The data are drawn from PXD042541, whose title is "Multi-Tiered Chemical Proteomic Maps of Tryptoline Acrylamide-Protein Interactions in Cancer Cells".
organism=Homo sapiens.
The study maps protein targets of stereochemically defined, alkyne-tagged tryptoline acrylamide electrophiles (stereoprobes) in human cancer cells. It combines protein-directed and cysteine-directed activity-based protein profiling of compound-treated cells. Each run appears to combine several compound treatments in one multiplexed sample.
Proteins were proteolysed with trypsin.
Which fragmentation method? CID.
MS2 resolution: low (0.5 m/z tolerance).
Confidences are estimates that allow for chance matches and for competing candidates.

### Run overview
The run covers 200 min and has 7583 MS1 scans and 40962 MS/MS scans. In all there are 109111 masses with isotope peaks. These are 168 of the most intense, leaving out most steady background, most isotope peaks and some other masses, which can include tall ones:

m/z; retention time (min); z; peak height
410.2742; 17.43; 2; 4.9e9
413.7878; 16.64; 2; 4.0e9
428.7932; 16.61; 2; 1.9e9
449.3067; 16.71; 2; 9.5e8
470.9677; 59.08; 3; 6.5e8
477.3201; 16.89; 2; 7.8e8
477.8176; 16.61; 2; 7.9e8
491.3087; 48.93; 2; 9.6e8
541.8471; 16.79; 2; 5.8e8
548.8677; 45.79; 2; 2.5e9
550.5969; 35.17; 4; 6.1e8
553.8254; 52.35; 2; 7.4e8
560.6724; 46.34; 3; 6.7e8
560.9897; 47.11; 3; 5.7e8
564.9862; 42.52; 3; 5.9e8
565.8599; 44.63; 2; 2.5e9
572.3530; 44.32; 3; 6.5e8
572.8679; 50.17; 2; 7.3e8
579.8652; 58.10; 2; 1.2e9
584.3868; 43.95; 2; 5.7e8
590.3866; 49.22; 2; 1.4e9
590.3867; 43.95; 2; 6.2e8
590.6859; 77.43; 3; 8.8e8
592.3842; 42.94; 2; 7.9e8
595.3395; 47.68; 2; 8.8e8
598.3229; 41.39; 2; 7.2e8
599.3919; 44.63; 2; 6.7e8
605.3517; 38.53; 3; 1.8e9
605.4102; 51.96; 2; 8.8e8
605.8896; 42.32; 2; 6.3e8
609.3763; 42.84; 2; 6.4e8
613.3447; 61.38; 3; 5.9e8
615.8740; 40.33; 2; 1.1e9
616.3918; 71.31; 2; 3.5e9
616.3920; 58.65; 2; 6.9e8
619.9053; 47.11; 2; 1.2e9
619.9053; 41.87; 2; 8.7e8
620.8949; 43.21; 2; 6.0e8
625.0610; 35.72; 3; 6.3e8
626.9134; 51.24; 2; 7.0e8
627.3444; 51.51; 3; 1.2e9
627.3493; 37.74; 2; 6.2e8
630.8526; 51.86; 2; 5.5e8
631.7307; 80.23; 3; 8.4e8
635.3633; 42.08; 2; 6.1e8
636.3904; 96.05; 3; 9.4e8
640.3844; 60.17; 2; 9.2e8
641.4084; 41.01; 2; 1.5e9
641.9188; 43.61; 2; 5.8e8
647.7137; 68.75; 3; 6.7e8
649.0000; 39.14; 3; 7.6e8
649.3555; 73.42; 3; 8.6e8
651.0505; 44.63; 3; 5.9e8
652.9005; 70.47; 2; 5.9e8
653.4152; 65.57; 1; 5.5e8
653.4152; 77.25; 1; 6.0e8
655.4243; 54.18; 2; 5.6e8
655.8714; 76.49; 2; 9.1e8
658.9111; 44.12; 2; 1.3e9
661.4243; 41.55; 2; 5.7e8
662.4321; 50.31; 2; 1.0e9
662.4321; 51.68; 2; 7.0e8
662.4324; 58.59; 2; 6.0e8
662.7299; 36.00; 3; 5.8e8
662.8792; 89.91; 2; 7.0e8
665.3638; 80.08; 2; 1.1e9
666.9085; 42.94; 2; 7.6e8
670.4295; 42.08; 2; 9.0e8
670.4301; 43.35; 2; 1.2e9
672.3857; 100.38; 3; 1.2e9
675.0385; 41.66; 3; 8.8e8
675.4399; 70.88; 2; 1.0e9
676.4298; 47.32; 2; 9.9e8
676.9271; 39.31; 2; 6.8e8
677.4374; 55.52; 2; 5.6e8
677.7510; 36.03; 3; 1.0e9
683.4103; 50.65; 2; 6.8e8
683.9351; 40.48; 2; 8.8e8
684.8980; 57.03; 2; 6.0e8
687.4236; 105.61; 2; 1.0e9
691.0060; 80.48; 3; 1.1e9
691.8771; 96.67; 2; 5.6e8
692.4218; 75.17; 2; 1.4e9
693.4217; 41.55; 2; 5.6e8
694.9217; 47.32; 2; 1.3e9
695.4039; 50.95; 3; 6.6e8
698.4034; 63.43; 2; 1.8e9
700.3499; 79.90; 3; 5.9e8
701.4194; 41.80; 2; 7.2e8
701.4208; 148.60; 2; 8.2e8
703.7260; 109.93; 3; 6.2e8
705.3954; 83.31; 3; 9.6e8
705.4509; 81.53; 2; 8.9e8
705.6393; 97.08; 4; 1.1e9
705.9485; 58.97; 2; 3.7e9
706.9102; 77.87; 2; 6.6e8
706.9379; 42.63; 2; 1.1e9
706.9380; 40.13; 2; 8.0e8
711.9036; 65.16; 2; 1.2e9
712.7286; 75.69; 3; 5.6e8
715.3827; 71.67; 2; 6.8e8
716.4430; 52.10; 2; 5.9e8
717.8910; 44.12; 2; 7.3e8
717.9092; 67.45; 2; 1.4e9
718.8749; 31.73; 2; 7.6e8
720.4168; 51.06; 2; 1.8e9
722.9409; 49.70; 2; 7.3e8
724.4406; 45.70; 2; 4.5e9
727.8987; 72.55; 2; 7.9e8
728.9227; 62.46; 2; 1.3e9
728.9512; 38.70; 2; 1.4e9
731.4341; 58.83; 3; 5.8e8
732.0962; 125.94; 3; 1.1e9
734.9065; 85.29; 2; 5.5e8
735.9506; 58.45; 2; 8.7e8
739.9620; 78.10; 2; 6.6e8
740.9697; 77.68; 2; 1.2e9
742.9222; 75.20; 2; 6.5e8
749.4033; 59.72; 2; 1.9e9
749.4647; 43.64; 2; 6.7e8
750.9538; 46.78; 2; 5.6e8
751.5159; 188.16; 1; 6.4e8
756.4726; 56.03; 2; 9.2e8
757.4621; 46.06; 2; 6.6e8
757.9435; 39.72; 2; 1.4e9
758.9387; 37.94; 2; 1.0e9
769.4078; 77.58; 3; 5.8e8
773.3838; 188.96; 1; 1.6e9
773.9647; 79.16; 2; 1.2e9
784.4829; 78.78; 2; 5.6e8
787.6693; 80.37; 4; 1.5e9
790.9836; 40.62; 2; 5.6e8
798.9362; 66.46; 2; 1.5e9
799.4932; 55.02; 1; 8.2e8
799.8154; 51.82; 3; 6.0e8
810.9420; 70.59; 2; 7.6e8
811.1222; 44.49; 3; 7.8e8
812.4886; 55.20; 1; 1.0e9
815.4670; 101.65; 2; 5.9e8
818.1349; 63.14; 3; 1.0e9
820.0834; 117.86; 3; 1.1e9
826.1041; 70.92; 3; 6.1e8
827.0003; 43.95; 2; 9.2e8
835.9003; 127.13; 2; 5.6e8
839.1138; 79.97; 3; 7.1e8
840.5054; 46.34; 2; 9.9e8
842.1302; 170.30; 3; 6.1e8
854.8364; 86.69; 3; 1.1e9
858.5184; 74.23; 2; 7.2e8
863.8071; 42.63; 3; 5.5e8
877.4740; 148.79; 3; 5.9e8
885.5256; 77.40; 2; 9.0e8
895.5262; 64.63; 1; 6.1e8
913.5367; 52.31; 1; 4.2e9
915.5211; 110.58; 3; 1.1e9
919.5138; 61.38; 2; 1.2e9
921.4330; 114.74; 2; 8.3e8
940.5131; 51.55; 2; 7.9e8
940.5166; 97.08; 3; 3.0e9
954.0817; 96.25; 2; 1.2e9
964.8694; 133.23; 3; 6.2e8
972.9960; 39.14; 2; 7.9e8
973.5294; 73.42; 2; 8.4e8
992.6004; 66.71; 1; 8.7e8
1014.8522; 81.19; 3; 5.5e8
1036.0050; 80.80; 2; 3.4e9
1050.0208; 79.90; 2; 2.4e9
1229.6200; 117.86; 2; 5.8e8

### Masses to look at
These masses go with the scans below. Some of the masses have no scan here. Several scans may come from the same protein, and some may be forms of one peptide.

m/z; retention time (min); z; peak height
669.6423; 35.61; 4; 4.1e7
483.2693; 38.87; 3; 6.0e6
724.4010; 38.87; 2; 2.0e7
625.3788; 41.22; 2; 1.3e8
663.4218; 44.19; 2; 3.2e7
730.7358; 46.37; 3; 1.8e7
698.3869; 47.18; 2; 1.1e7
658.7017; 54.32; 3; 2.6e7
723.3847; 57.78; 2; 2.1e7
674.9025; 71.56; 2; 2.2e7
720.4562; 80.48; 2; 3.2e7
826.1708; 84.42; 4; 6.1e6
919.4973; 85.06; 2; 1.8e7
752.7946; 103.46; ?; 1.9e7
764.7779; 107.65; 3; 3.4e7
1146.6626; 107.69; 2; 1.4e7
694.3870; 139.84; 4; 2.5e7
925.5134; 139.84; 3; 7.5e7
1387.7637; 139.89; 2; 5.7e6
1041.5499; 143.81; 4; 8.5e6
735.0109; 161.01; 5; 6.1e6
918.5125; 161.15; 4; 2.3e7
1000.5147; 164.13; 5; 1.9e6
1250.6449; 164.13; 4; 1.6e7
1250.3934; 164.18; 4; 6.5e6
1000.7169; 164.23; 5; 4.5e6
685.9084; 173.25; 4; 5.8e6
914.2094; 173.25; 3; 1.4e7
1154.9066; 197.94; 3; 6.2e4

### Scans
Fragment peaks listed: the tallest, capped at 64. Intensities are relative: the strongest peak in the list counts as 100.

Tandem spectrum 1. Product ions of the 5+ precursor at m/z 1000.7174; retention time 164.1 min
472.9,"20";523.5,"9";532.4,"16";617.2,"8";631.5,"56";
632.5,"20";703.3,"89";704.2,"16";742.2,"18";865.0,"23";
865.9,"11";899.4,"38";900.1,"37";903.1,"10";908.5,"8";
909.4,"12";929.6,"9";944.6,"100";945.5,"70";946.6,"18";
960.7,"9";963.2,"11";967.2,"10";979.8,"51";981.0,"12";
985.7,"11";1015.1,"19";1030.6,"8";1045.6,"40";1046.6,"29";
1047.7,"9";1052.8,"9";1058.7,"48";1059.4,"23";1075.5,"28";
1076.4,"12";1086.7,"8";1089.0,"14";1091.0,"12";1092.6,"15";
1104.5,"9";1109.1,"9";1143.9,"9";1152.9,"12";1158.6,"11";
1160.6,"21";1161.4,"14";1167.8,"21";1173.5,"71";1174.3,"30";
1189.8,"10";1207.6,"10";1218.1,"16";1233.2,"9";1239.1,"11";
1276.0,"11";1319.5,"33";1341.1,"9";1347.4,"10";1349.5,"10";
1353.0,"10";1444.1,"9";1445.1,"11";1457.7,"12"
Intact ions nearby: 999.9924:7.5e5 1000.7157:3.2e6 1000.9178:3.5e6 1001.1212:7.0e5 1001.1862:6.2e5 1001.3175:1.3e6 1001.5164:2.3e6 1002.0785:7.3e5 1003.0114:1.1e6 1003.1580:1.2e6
Call: (+304.21)-QVVPPFK(+304.21)PNISGEFGLDNFDSQFTNEPVQLTPDDDDIVR via the M+1 peak
Conf.: likely
From: Protein kinase C iota type (PRKCI, P41743), if the peptide is right
Peak labels: y8^2 (472.9); y9^2 (523.5); b2 (532.4); y5 (617.2); b3 (631.5); b3 isotope (632.5); b7^2 (703.3); b10^2 (865.0); y8 (944.6); y8 isotope (945.5); y9 (1045.6); y9 isotope (1046.6); b14^2 (1075.5); y20^2 (1152.9); y10 (1158.6); b16^2 (1160.6); y23^2 (1341.1)

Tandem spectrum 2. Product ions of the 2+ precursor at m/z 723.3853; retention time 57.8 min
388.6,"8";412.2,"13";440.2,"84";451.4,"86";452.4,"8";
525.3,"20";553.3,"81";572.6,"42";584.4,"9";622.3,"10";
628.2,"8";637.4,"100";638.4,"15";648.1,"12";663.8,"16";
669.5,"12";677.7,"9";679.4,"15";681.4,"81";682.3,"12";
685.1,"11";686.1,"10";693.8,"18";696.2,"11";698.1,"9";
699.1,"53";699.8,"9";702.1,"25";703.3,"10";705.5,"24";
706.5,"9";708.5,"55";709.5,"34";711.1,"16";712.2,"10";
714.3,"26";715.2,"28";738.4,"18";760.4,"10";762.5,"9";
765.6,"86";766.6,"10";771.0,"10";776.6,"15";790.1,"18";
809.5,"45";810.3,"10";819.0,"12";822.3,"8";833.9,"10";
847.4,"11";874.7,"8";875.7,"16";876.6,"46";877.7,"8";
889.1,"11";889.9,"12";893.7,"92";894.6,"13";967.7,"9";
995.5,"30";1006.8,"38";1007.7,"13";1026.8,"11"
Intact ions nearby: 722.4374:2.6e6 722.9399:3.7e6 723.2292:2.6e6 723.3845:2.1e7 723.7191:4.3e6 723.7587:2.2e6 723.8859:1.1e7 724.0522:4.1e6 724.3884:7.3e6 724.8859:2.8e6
Call: (+42.01)-MEHIQGAWK(+304.21)
Conf.: confident
From: RAF proto-oncogene serine/threonine-protein kinase (RAF1, P04049)
Peak labels: a3 (412.2); b3 (440.2); y1 (451.4); y1 isotope (452.4); b4 (553.3); y7^2 (572.6); b5 (681.4); b5 isotope (682.3); y3 (708.5); b6 (738.4); y4 (765.6); y4 isotope (766.6); b7 (809.5); b7 isotope (810.3); y5 (893.7); y5 isotope (894.6); b8 (995.5); y6 (1006.8); y6 isotope (1007.7)

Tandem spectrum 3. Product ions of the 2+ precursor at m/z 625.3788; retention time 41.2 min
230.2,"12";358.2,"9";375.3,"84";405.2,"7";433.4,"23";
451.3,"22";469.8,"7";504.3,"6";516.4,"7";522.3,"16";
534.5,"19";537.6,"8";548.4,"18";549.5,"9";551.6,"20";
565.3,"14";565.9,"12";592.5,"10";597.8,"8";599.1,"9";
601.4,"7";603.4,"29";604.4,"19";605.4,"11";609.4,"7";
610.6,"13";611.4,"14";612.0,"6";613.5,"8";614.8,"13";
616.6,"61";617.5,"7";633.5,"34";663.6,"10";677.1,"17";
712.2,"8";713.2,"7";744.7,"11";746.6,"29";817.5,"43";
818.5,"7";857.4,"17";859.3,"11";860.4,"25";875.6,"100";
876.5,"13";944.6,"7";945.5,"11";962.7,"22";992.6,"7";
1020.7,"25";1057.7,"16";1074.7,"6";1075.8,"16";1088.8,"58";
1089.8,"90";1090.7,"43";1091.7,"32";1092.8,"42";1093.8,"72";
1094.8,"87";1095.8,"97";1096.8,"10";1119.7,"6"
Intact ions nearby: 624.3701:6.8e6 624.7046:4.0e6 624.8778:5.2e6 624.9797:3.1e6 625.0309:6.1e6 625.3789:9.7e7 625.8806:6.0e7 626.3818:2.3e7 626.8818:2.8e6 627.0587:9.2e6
Call: (+304.21)-QTVLESIR
Conf.: confident
From: ATPase family AAA domain-containing protein 3A (ATAD3A, Q9NVI7) (or a close relative)
Peak labels: y3 (375.3); a1 (405.2); b1 (433.4); y4 (504.3); b2-18 (516.4); b2 (534.5); parent-18^2 (616.6); b3 (633.5); b4 (746.6); y7 (817.5); y7 isotope (818.5); b5 (875.6); b5 isotope (876.5); b6-18 (944.6); b6-17 (945.5); b6 (962.7); b7-18 (1057.7); b7 (1075.8)

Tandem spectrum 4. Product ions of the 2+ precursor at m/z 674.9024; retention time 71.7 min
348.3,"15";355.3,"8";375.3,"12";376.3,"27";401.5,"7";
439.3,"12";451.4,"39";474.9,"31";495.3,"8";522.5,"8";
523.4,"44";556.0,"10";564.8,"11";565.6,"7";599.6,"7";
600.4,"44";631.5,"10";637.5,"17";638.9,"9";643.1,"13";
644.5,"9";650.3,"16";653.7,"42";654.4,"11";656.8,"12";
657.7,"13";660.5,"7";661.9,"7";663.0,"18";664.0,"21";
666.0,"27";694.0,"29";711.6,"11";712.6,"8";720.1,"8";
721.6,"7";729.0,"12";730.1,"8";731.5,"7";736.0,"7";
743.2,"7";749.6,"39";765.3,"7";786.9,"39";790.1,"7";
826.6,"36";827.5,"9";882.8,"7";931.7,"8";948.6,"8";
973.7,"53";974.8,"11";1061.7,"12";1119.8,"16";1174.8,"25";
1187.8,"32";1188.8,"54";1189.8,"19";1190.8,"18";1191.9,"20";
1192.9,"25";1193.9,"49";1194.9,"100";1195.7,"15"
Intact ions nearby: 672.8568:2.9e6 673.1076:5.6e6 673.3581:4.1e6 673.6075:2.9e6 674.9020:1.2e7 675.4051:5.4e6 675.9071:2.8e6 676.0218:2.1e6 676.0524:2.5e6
Call: (+304.21)-AFPEQALLR
Conf.: confident
From: DIS3-like exonuclease 2 (DIS3L2, Q8IYB7)
Peak labels: a1 (348.3); b1 (376.3); y3 (401.5); a2 (495.3); b2 (523.4); y5 (600.4); parent-18^2 (666.0); a4 (721.6); b4-18 (731.5); b4 (749.6); y7 (826.6); y7 isotope (827.5); b6 (948.6); y8 (973.7); y8 isotope (974.8); b7 (1061.7); b8 (1174.8)

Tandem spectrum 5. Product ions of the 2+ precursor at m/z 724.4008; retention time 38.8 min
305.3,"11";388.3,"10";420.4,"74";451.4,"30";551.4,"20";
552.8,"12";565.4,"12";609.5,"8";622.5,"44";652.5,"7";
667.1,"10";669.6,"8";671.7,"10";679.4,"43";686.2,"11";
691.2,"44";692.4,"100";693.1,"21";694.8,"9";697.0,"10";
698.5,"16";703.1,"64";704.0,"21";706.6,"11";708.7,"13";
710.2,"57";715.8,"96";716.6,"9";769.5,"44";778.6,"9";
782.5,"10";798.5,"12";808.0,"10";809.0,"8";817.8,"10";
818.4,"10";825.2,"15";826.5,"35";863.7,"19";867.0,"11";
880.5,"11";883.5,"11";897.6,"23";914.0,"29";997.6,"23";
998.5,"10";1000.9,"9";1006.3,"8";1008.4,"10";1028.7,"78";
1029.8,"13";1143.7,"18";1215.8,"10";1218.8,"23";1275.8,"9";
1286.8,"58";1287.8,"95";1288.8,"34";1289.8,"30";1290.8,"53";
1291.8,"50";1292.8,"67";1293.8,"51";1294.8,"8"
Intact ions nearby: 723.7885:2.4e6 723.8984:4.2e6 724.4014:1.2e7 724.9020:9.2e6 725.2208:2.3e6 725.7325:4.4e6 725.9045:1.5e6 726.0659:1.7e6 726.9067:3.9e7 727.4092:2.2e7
Call: (+304.21)-DMQFGNK(+304.21)
Conf.: confident
From: All trans-polyprenyl-diphosphate synthase PDSS2 (PDSS2, Q86YH6)
Peak labels: b1 (420.4); y1 (451.4); b2 (551.4); y2 (565.4); y3 (622.5); b3 (679.4); parent-18^2 (715.8); y4 (769.5); a4 (798.5); b4 (826.5); b5 (883.5); y5 (897.6); b6 (997.6); b6 isotope (998.5); y6 (1028.7); y6 isotope (1029.8)

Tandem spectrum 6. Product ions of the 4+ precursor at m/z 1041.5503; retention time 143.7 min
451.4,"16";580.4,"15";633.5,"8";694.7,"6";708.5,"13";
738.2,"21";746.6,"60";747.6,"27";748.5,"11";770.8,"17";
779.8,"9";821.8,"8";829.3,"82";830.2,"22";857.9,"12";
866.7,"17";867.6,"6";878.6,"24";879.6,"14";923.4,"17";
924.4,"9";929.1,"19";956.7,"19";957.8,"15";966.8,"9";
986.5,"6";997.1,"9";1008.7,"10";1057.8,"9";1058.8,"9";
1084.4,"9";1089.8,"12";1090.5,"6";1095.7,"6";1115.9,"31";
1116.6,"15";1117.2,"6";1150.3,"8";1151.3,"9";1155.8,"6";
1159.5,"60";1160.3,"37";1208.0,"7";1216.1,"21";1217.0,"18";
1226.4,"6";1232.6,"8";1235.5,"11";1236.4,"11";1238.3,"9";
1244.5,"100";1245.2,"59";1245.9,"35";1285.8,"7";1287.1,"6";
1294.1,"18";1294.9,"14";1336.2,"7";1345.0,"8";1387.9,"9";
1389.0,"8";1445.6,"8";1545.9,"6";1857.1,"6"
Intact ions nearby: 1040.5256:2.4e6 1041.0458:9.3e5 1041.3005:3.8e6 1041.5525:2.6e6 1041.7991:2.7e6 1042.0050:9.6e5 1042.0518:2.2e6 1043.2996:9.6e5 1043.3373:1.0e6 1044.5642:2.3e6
Call: (+304.21)-TVQIPITSENSTVGLSNTDVASAWTENYGLQEK(+304.21) via the M+2 peak
Conf.: likely
Next best: (+304.21)-TVQIPITSENSTVGLSN(+0.98)TDVASAWTENYGLQEK(+304.21) via the M+1 peak, unlikely; (+304.21)-TVQIPITSENSTVGLSNTDVASAWTEN(+0.98)YGLQEK(+304.21) via the M+1 peak, unlikely
From: Syntaxin-binding protein 4 (STXBP4, Q6ZWJ1)
Peak labels (best match): y1 (451.4); y2 (580.4); b3 (633.5); b10^2 (694.7); y3 (708.5); b4 (746.6); b4 isotope (747.6); b14^2 (866.7); y5 (878.6); y5 isotope (879.6); b6 (956.7); b6 isotope (957.8); b16^2 (966.8); b7 (1057.8); y16^2 (1058.8); y17^2 (1115.9); y18-18^2 (1150.3); y7 (1155.8); y18^2 (1159.5); y20^2 (1244.5); a9 (1245.9); y21^2 (1294.1); y23^2 or b10 (1387.9)

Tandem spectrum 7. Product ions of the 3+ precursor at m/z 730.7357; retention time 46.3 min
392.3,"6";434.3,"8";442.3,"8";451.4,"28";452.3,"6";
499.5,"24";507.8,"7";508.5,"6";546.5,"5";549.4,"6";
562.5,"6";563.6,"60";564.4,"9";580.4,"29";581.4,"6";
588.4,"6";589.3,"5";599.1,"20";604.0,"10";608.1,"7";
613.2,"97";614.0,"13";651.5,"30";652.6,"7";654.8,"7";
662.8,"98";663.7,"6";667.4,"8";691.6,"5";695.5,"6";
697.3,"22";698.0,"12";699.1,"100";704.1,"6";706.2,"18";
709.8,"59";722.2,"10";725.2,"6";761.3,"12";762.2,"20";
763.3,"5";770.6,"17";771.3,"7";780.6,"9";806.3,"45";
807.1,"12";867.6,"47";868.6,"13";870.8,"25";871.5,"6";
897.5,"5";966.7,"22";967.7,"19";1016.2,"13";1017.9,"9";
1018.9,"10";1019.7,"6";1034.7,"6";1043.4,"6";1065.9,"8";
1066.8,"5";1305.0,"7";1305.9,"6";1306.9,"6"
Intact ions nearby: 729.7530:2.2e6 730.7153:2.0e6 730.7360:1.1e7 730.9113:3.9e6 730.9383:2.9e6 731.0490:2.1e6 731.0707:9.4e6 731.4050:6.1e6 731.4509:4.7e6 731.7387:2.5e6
Call: (+304.21)-SPAHWNQVVSEAEK(+304.21)
Conf.: confident
From: All trans-polyprenyl-diphosphate synthase PDSS2 (PDSS2, Q86YH6)
Peak labels: b1 (392.3); b5^2 (442.3); y1 (451.4); y1 isotope (452.3); b6^2 (499.5); y2-18 (562.5); b7^2 (563.6); y2 (580.4); y2 isotope (581.4); y8-18^2 (588.4); b8-18^2 (604.0); b8^2 (613.2); y3 (651.5); y3 isotope (652.6); b9^2 (662.8); b10^2 (706.2); b11^2 (770.6); y4 (780.6); b12^2 (806.3); y5 (867.6); y5 isotope (868.6); b13^2 (870.8); y6 (966.7)

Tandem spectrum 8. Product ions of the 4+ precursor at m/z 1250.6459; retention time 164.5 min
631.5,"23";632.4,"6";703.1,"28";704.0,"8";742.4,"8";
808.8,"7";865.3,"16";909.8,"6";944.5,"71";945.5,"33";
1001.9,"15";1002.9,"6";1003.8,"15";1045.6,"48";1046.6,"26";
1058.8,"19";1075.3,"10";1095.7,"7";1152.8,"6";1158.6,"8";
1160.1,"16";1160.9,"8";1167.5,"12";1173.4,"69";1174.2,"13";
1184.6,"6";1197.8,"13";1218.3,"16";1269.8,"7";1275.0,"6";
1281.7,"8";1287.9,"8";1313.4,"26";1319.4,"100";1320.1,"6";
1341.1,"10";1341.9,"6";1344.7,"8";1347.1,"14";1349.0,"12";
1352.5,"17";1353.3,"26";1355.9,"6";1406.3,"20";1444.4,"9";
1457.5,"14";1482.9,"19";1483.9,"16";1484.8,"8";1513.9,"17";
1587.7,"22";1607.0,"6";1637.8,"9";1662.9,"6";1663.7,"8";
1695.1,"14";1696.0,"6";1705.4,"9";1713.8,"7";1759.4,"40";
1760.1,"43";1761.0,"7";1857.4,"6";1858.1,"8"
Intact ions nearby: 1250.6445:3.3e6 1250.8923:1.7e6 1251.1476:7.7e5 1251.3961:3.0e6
Call: (+304.21)-QVVPPFK(+304.21)PN(+0.98)ISGEFGLDNFDSQFTNEPVQLTPDDDDIVR
Conf.: possible
Next best: (+304.21)-QVVPPFK(+304.21)PNISGEFGLDN(+0.98)FDSQFTNEPVQLTPDDDDIVR, unlikely; (+304.21)-Q(+0.98)VVPPFK(+304.21)PNISGEFGLDNFDSQFTNEPVQLTPDDDDIVR, unlikely
From: Protein kinase C iota type (PRKCI, P41743), if the peptide is right
Peak labels (best match): b3 (631.5); b3 isotope (632.4); b7^2 (703.1); y8 (944.5); y8 isotope (945.5); y9 (1045.6); y9 isotope (1046.6); y20^2 (1152.8); y10 (1158.6); b17^2 (1218.3); y11-17 (1269.8); b19^2 (1349.0); b20^2 (1406.3); y36^3 (1457.5); y13 (1482.9); y13 isotope (1483.9); b22^2 (1513.9); b23^2 (1587.7); b24^2 (1637.8); b25^2 (1695.1); b26^2 (1759.4)

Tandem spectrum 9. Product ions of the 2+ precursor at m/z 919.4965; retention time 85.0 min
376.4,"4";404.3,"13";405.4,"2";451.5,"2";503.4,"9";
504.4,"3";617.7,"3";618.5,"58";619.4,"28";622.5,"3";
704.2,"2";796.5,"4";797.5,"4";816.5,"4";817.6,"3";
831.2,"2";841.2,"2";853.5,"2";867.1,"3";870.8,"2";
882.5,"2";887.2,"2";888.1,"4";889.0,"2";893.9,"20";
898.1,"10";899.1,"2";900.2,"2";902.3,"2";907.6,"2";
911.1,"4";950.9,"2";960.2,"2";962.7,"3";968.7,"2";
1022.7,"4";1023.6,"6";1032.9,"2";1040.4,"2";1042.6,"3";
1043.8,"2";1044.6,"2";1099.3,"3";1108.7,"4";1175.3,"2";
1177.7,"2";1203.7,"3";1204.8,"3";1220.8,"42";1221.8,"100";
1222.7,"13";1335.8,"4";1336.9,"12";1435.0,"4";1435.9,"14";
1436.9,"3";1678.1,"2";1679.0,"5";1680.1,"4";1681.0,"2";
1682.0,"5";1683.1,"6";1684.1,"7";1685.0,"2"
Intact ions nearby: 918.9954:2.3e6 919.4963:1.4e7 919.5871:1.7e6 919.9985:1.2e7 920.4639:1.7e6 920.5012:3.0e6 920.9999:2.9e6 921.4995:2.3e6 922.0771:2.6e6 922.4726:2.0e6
Call: (+304.21)-VVDPTPEQFQAFR
Conf.: probable
From: RAF proto-oncogene serine/threonine-protein kinase (RAF1, P04049)
Peak labels: a1 (376.4); b1 (404.3); b1 isotope (405.4); b2 (503.4); b3 (618.5); b3 isotope (619.4); y6 (796.5); b5 (816.5); y7-18 (907.6); y8 (1022.7); b7 (1042.6); y10-17 (1203.7); y10-17 isotope (1204.8); y10 (1220.8); y11 (1335.8)

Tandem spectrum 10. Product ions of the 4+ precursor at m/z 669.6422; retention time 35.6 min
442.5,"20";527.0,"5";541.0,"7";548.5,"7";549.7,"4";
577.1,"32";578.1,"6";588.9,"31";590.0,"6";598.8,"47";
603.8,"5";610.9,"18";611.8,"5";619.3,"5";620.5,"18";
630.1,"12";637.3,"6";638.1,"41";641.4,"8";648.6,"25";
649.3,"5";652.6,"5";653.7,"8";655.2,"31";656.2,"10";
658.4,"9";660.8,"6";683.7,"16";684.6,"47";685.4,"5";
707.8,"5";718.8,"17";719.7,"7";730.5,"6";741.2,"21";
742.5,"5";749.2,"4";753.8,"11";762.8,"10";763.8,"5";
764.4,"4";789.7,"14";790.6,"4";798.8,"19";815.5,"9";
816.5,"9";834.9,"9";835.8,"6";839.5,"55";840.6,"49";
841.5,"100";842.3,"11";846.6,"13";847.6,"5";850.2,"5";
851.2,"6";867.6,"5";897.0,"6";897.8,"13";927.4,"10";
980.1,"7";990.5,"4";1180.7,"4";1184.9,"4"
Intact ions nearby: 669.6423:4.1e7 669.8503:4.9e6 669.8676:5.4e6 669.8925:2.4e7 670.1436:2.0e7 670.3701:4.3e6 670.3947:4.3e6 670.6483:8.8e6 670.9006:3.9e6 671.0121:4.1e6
Call: (+304.21)-GVSAVAGPHDIGASPGDK(+304.21)K(+304.21)
Conf.: confident
From: DIS3-like exonuclease 2 (DIS3L2, Q8IYB7)
Peak labels: y2^2 (442.5); b9^2 (541.0); b3 (548.5); y5^2 (577.1); b10^2 (598.8); y12^3 (610.9); y6^2 (620.5); y13^3 (630.1); b11^2 (655.2); b12^2 (683.7); y8^2 (684.6); b5 or b13^2 (718.8); y9^2 (741.2); b14-18^2 (753.8); b14^2 (762.8); b6 (789.7); b6 isotope (790.6); y10^2 (798.8); b16^2 (839.5); b7 (846.6); b7 isotope (847.6)

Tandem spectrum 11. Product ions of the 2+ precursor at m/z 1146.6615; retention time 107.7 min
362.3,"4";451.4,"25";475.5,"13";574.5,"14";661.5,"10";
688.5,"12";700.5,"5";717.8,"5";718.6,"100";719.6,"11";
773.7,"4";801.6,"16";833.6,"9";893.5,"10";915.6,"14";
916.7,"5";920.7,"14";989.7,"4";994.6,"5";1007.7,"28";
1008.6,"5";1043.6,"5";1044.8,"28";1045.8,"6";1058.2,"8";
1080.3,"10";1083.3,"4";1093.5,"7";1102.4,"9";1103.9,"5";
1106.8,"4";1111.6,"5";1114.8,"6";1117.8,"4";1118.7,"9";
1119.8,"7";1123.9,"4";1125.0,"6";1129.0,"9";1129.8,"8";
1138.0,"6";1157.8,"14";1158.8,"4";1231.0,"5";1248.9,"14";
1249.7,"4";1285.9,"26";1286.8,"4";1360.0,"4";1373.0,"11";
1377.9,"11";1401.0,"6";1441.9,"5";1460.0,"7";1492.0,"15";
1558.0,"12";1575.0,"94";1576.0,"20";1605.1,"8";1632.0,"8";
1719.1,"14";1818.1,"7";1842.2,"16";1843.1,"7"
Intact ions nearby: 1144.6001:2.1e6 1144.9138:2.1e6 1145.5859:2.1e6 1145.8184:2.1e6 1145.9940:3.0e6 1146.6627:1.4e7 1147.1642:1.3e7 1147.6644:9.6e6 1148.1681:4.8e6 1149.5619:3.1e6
Call: (+304.21)-GIVNLNELQSSDGPLK(+304.21)
Conf.: confident
From: All trans-polyprenyl-diphosphate synthase PDSS2 (PDSS2, Q86YH6)
Peak labels: b1 (362.3); y1 (451.4); b2 (475.5); b3 (574.5); y3 (661.5); b4 (688.5); y4 (718.6); y4 isotope (719.6); a5 (773.7); b5 (801.6); y5 (833.6); b6 (915.6); b6 isotope (916.7); y6 (920.7); y7-18 (989.7); y7 (1007.7); y7 isotope (1008.6); b7 (1044.8); b7 isotope (1045.8); y8-18 (1117.8); y8-17 (1118.7); y8-17 isotope (1119.8); parent-18^2 (1138.0); b8 (1157.8); b8 isotope (1158.8); y9-18 (1231.0); y9 (1248.9); y9 isotope (1249.7); b9 (1285.9); b9 isotope (1286.8); y10-18 (1360.0); b10 (1373.0); y10 (1377.9); b11-18 (1441.9); b11 (1460.0); y11 (1492.0); b12 (1575.0); b12 isotope (1576.0); y12 (1605.1); b13 (1632.0); y13 (1719.1); y14 (1818.1); b15 (1842.2); b15 isotope (1843.1)

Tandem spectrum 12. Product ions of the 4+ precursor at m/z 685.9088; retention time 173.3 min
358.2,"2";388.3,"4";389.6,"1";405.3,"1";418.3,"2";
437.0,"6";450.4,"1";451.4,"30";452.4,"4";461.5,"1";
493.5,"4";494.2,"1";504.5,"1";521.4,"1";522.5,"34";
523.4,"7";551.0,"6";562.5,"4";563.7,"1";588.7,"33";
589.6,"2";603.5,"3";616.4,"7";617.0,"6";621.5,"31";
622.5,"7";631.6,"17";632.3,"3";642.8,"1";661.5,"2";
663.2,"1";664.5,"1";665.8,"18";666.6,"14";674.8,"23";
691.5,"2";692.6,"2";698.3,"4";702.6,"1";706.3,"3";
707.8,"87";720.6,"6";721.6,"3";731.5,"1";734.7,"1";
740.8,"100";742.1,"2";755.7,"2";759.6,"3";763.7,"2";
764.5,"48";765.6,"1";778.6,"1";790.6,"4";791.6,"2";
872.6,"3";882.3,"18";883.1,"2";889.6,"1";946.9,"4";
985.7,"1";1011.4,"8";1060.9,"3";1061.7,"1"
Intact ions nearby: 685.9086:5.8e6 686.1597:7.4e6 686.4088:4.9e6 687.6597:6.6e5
Call: (+304.21)-IPDEIIDMVK(+304.21)EEVVAK(+304.21)
Conf.: confident
From: U6 snRNA-associated Sm-like protein LSm4 (LSM4, Q9Y4Z0)
Peak labels: y1 (451.4); y1 isotope (452.4); y2 (522.5); y2 isotope (523.4); y3-18 (603.5); b8^2 (616.4); y3 (621.5); y3 isotope (622.5); b9^2 (665.8); y4 (720.6); y4 isotope (721.6); y8^2 (755.7); b4 (759.6); b5 (872.6); b10^2 (882.3); b12^2 (1011.4); b13^2 (1060.9)

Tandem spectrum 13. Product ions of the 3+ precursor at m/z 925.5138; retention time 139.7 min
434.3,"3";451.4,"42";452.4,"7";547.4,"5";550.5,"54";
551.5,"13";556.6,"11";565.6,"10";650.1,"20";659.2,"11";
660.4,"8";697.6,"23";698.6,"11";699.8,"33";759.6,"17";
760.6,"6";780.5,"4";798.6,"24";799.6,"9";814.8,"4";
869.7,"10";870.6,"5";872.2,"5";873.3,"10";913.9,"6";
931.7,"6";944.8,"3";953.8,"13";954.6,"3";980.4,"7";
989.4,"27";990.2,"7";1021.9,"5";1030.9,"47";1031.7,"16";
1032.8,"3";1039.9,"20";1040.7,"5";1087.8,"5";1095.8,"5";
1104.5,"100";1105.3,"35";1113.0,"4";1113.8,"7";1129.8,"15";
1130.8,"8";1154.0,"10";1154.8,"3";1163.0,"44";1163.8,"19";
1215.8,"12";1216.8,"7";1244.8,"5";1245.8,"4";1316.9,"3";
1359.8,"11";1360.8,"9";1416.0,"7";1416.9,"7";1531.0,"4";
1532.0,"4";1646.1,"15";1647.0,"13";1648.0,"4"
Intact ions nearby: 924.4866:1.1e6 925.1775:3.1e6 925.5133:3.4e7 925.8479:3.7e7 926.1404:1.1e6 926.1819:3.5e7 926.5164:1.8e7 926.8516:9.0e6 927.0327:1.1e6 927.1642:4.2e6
Call: (+304.21)-EILVGDVGQTVDDPYATFVK(+304.21)
Conf.: confident
From: Cofilin-1 (CFL1, P23528)
Peak labels: b1 (434.3); y1 (451.4); y1 isotope (452.4); b2 (547.4); y2 (550.5); y2 isotope (551.5); y7^2 (565.6); b10-18^2 (650.1); b10^2 (659.2); y3 (697.6); y3 isotope (698.6); b11-18^2 (699.8); b4 (759.6); b4 isotope (760.6); y4 (798.6); y4 isotope (799.6); y5 (869.7); y5 isotope (870.6); b14^2 (872.2); y13^2 (873.3); b6 (931.7); b15-18^2 (944.8); b15^2 (953.8); b16^2 (989.4); b7 or b17-18^2 (1030.9); b17^2 (1039.9); b8 (1087.8); b18-18^2 (1104.5); y7 (1129.8); y7 isotope (1130.8); b19-18^2 (1154.0); b19^2 (1163.0); b9 (1215.8); b9 isotope (1216.8); y8 (1244.8); y8 isotope (1245.8); b10 (1316.9); y9 (1359.8); y9 isotope (1360.8); b11 (1416.0); b11 isotope (1416.9); b12 (1531.0); b12 isotope (1532.0); b13 (1646.1); b13 isotope (1647.0)

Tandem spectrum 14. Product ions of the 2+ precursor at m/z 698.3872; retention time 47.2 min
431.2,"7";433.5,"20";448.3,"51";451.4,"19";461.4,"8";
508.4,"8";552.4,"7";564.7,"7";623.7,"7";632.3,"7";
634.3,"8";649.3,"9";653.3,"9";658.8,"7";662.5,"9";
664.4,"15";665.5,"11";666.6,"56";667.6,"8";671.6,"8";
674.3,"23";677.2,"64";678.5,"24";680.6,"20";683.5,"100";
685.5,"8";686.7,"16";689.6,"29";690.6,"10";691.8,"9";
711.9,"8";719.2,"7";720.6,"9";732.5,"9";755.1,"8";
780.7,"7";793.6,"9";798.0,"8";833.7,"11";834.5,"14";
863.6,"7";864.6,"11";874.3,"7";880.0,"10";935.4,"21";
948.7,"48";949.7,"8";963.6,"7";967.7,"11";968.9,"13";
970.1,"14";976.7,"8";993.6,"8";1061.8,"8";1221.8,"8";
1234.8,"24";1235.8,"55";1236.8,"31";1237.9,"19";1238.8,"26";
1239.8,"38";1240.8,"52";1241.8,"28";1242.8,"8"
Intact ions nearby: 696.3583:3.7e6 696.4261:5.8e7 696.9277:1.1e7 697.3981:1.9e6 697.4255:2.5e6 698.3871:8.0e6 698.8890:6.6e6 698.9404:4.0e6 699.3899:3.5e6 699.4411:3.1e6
Call: (+304.21)-GVTSAIDLC(+57.02)R
Conf.: confident
From: All trans-polyprenyl-diphosphate synthase PDSS2 (PDSS2, Q86YH6)
Peak labels: y3-17 (431.2); a2 (433.5); y3 (448.3); b2 (461.4); b4 (649.3); parent-18^2 (689.6); b5 (720.6); b6 (833.7); y7 (834.5); y8 (935.4); b7 (948.7); b7 isotope (949.7); b8 (1061.8); b9 (1221.8)

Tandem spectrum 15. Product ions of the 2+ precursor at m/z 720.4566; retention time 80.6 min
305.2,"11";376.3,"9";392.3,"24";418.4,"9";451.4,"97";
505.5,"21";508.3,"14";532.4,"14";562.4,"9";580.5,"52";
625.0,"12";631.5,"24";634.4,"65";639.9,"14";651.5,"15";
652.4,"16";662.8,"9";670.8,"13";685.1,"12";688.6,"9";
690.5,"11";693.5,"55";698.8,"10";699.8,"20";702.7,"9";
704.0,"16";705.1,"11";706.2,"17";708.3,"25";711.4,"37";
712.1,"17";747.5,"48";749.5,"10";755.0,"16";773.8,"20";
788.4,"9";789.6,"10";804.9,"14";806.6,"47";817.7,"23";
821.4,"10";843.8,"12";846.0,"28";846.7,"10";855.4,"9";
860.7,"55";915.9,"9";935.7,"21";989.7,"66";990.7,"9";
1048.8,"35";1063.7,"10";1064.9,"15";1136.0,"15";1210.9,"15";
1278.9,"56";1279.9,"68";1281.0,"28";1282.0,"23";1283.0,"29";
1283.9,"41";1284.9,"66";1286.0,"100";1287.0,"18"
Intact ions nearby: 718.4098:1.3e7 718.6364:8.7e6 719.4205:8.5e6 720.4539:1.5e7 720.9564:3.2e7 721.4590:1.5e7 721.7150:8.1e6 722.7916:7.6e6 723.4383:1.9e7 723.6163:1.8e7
Call: (+304.21)-SLELLEK(+304.21)
Conf.: confident
From: Anaphase-promoting complex subunit 2 (ANAPC2, Q9UJX6)
Peak labels: b1 (392.3); y1 (451.4); b2 (505.5); y2-18 (562.4); y2 (580.5); b3 (634.4); y3 (693.5); parent-18^2 (711.4); b4 (747.5); y4-17 (789.6); y4 (806.6); b5 (860.7); y5 (935.7); b6 (989.7); b6 isotope (990.7); y6 (1048.8)

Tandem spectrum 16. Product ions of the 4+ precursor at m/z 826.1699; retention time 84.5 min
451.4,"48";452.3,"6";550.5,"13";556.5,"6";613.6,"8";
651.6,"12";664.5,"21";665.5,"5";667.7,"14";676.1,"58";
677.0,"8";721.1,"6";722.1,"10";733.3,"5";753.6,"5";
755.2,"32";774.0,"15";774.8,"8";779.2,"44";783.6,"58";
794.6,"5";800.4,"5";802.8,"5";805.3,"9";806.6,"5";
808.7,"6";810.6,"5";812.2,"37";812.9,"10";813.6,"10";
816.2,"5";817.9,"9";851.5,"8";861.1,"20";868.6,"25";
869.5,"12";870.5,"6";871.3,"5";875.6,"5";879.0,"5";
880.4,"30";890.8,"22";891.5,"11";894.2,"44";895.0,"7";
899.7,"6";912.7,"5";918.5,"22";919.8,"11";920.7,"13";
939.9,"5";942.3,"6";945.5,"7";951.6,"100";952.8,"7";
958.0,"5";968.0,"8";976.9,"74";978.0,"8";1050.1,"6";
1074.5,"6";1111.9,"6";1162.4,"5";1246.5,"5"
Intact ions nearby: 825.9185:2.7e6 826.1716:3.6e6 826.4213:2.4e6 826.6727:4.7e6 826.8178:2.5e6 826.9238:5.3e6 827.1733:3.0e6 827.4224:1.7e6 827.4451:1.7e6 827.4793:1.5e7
Call: not identified

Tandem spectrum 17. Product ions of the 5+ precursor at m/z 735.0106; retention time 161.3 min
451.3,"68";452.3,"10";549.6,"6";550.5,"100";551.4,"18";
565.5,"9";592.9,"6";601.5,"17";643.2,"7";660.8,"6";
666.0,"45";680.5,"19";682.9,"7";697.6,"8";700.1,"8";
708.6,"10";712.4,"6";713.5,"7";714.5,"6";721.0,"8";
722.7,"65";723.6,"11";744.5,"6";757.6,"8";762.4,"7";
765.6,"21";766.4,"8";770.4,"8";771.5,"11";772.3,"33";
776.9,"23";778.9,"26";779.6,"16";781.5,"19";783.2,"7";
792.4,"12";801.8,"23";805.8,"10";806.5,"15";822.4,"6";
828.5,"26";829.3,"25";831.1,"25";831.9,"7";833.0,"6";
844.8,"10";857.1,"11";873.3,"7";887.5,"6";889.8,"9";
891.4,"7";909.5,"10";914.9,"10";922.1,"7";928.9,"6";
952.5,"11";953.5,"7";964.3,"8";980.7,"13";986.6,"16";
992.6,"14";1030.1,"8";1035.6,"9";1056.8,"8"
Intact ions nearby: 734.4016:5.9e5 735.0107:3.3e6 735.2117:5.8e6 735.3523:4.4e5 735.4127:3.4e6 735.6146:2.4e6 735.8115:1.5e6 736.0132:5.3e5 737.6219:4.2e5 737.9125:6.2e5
Against scan 13, the neutral mass is about 896.50 Da heavier. Shared peaks include scan 13's y1, y2 and y3.
Call: NIILEEGK(+304.21)EILVGDVGQTVDDPYATFVK(+304.21)
Conf.: confident
From: Cofilin-1 (CFL1, P23528)
Peak labels: y1 (451.3); y1 isotope (452.3); y2 (550.5); y2 isotope (551.4); y7^2 or b5-18 (565.5); b8^2 (601.5); b9^2 (666.0); y3-17 or y9^2 (680.5); y3 (697.6); b6 (712.4); b10^2 (722.7); b11^2 (778.9); y4-17 (781.5); b12^2 (828.5); b13^2 (857.1); b15^2 (964.3); b16^2 (992.6); b17^2 (1056.8)

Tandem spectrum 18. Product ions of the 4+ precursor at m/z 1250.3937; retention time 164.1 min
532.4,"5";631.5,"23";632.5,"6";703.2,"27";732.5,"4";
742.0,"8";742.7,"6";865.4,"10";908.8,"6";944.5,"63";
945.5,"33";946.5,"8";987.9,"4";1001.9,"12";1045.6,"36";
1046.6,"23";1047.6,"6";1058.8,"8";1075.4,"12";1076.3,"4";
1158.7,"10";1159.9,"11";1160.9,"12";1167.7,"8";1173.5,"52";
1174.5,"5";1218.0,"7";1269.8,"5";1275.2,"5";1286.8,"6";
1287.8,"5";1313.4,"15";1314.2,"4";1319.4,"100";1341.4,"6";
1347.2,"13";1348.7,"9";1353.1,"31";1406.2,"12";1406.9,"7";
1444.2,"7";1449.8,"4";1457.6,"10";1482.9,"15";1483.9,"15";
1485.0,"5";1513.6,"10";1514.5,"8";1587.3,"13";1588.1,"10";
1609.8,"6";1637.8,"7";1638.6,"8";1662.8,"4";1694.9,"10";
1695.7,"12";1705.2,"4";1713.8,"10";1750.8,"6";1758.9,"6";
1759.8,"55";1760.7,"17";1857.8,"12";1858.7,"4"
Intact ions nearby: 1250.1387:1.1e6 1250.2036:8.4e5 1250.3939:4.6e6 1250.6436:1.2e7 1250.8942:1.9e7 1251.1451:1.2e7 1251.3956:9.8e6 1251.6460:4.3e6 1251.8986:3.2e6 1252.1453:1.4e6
Call: (+304.21)-QVVPPFK(+304.21)PNISGEFGLDNFDSQFTNEPVQLTPDDDDIVR
Conf.: confident
From: Protein kinase C iota type (PRKCI, P41743)
Peak labels: b2 (532.4); b3 (631.5); b3 isotope (632.5); b7^2 (703.2); y6 (732.5); y13^2 (742.0); b10^2 (865.4); b11^2 (908.8); y8 (944.5); y8 isotope (945.5); y17^2 (987.9); b13^2 (1001.9); y9 (1045.6); y9 isotope (1046.6); b14^2 (1075.4); y10 (1158.7); y11-17 (1269.8); y11 (1286.8); y11 isotope (1287.8); b19^2 (1348.7); b20^2 (1406.2); y13 (1482.9); b8-18 or y37-18^3 (1483.9); b22^2 (1513.6); b23^2 (1587.3); b24^2 (1637.8); b25^2 (1694.9); b26^2 (1758.9)

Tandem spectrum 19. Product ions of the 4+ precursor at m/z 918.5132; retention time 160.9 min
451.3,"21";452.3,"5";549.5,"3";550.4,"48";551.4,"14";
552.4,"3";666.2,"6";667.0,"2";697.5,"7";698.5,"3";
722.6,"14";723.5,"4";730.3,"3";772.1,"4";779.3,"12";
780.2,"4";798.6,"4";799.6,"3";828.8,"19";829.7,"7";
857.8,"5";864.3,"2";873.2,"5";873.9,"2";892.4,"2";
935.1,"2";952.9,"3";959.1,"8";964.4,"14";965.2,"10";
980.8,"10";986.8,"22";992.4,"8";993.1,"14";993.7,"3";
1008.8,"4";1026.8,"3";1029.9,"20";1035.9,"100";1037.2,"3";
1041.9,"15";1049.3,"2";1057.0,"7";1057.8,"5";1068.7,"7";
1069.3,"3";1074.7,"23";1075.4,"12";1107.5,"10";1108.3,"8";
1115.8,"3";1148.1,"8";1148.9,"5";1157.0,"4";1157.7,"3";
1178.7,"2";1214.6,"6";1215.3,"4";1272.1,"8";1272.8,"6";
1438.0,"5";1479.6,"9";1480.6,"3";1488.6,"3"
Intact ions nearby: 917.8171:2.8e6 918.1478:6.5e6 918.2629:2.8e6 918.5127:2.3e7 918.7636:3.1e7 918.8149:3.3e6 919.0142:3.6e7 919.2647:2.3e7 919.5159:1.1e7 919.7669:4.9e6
The same neutral mass as scan 17, in a different charge state and at about the same time. Shared peaks include that scan's b10^2, b11^2, b12^2, b15^2, b16^2, y1, y2 and y3.
Call: NIILEEGK(+304.21)EILVGDVGQTVDDPYATFVK(+304.21)
Conf.: confident
From: Cofilin-1 (CFL1, P23528)
Peak labels: y1 (451.3); y1 isotope (452.3); y2 (550.4); y2 isotope (551.4); y3 (697.5); y3 isotope (698.5); b10^2 (722.6); b11^2 (779.3); y4 (798.6); b12^2 (828.8); b15^2 (964.4); b16^2 (993.1); y16^2 (1008.8); b18^2 (1107.5); b19-18^2 or b19-17^2 (1148.1); b21^2 (1272.1)

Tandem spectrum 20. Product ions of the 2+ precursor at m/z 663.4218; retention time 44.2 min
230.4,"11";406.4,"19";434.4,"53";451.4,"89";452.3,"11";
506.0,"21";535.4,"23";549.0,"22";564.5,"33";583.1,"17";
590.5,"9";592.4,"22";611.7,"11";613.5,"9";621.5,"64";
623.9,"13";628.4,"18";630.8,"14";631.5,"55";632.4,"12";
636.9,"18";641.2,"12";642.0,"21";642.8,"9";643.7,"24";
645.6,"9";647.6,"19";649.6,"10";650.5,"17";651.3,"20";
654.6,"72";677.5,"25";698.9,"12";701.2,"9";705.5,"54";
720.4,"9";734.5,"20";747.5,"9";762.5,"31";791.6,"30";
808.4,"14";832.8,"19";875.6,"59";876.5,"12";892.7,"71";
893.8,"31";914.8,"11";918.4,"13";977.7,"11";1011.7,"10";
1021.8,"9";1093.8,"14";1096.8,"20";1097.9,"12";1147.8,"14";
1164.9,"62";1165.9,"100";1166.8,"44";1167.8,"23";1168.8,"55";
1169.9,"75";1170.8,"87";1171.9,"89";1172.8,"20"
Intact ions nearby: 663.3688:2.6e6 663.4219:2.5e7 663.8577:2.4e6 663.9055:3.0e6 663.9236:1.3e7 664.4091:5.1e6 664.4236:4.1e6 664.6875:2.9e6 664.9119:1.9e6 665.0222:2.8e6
Call: (+304.21)-ETGLGLK(+304.21)
Conf.: probable
From: Syntaxin-binding protein 4 (STXBP4, Q6ZWJ1)
Peak labels: a1 (406.4); b1 (434.4); y1 (451.4); y1 isotope (452.3); b2 (535.4); y2 (564.5); b3 (592.4); y3 (621.5); parent-18^2 (654.6); b4 (705.5); y4 (734.5); b5 (762.5); y5 (791.6); b6 (875.6); b6 isotope (876.5); y6 (892.7); y6 isotope (893.8)

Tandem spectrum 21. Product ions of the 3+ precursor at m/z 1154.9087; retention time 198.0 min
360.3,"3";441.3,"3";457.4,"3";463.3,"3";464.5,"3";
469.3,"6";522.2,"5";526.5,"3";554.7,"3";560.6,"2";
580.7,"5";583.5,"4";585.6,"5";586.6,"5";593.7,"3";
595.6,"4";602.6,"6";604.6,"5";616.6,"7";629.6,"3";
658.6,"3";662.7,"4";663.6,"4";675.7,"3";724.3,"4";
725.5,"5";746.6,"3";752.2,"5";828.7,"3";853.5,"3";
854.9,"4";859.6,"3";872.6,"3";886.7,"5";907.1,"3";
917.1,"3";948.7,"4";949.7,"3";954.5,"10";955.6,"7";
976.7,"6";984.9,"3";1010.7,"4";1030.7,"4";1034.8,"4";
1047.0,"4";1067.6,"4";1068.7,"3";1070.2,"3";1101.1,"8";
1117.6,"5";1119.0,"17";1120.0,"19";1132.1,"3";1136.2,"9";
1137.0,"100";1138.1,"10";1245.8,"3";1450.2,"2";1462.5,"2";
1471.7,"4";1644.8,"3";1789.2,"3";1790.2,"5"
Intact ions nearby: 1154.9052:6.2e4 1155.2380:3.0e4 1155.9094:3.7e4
Call: (+304.21)-EIAQLAVSWQATAYASEDGVLTEAMMDTR via the M+1 peak
Conf.: probable
From: ATPase family AAA domain-containing protein 3A (ATAD3A, Q9NVI7)
Peak labels: y4 (522.2); y6 (724.3); b4 (746.6); y7 (853.5); b5 (859.6); y8 or b15^2 (954.5); y9 (1067.6); y9 isotope (1068.7); b18^2 (1120.0)

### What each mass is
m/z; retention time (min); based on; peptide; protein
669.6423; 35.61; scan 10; (+304.21)-GVSAVAGPHDIGASPGDK(+304.21)K(+304.21); DIS3L2
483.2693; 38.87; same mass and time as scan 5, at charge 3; (+304.21)-DMQFGNK(+304.21); PDSS2
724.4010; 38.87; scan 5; (+304.21)-DMQFGNK(+304.21); PDSS2
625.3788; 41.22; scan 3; (+304.21)-QTVLESIR; ATAD3A (or a close relative)
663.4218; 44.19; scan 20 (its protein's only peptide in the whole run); (+304.21)-ETGLGLK(+304.21); STXBP4 (rests on one peptide)
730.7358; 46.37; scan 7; (+304.21)-SPAHWNQVVSEAEK(+304.21); PDSS2
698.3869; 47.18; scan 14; (+304.21)-GVTSAIDLC(+57.02)R; PDSS2
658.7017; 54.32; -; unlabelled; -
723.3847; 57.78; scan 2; (+42.01)-MEHIQGAWK(+304.21); RAF1
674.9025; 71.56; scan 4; (+304.21)-AFPEQALLR; DIS3L2
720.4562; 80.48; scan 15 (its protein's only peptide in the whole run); (+304.21)-SLELLEK(+304.21); ANAPC2 (rests on one peptide)
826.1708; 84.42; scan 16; unlabelled; -
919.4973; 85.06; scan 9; (+304.21)-VVDPTPEQFQAFR; RAF1
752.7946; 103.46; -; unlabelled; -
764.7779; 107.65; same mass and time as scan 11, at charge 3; (+304.21)-GIVNLNELQSSDGPLK(+304.21); PDSS2
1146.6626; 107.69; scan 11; (+304.21)-GIVNLNELQSSDGPLK(+304.21); PDSS2
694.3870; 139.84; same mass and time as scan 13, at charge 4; (+304.21)-EILVGDVGQTVDDPYATFVK(+304.21); CFL1
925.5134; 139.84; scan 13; (+304.21)-EILVGDVGQTVDDPYATFVK(+304.21); CFL1
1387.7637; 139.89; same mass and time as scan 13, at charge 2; (+304.21)-EILVGDVGQTVDDPYATFVK(+304.21); CFL1
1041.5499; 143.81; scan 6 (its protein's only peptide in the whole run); (+304.21)-TVQIPITSENSTVGLSNTDVASAWTENYGLQEK(+304.21) via the M+2 peak (uncertain); STXBP4 (rests on one peptide)
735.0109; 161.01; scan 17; NIILEEGK(+304.21)EILVGDVGQTVDDPYATFVK(+304.21); CFL1
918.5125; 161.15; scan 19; NIILEEGK(+304.21)EILVGDVGQTVDDPYATFVK(+304.21); CFL1
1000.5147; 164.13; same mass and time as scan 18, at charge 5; (+304.21)-QVVPPFK(+304.21)PNISGEFGLDNFDSQFTNEPVQLTPDDDDIVR; PRKCI
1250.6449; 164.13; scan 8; (+304.21)-QVVPPFK(+304.21)PN(+0.98)ISGEFGLDNFDSQFTNEPVQLTPDDDDIVR (only a guess); PRKCI, if the peptide is right
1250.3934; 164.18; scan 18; (+304.21)-QVVPPFK(+304.21)PNISGEFGLDNFDSQFTNEPVQLTPDDDDIVR; PRKCI
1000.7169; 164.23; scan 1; (+304.21)-QVVPPFK(+304.21)PNISGEFGLDNFDSQFTNEPVQLTPDDDDIVR via the M+1 peak (uncertain); PRKCI, if the peptide is right
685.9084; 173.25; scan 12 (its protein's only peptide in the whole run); (+304.21)-IPDEIIDMVK(+304.21)EEVVAK(+304.21); LSM4 (rests on one peptide)
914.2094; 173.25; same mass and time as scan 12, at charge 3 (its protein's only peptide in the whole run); (+304.21)-IPDEIIDMVK(+304.21)EEVVAK(+304.21); LSM4 (rests on one peptide)
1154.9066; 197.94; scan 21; (+304.21)-EIAQLAVSWQATAYASEDGVLTEAMMDTR via the M+1 peak; ATAD3A

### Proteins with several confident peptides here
- Scans 2 and 9: 2 peptides of RAF proto-oncogene serine/threonine-protein kinase (RAF1, P04049). These scans cover residues 1-9 and 379-391 of its 648 residues.
- Scans 3 and 21: 2 peptides of ATPase family AAA domain-containing protein 3A (ATAD3A, Q9NVI7). These scans cover residues 220-227 and 529-557 of its 586 residues. 1 of the peptides could also come from a close relative.
- Scans 4 and 10: 2 peptides of DIS3-like exonuclease 2 (DIS3L2, Q8IYB7). These scans cover residues 18-36 and 600-608 of its 885 residues.
- Scans 5, 7, 11 and 14: 4 peptides of All trans-polyprenyl-diphosphate synthase PDSS2 (PDSS2, Q86YH6). These scans cover residues 45-58, 164-186 and 357-366 of its 399 residues.
- Scans 6 and 20: 2 peptides of Syntaxin-binding protein 4 (STXBP4, Q6ZWJ1). These scans cover residues 28-34 and 174-206 of its 553 residues.
- Scans 13, 17 and 19: 2 peptides of Cofilin-1 (CFL1, P23528). These scans cover residues 46-73 of its 166 residues.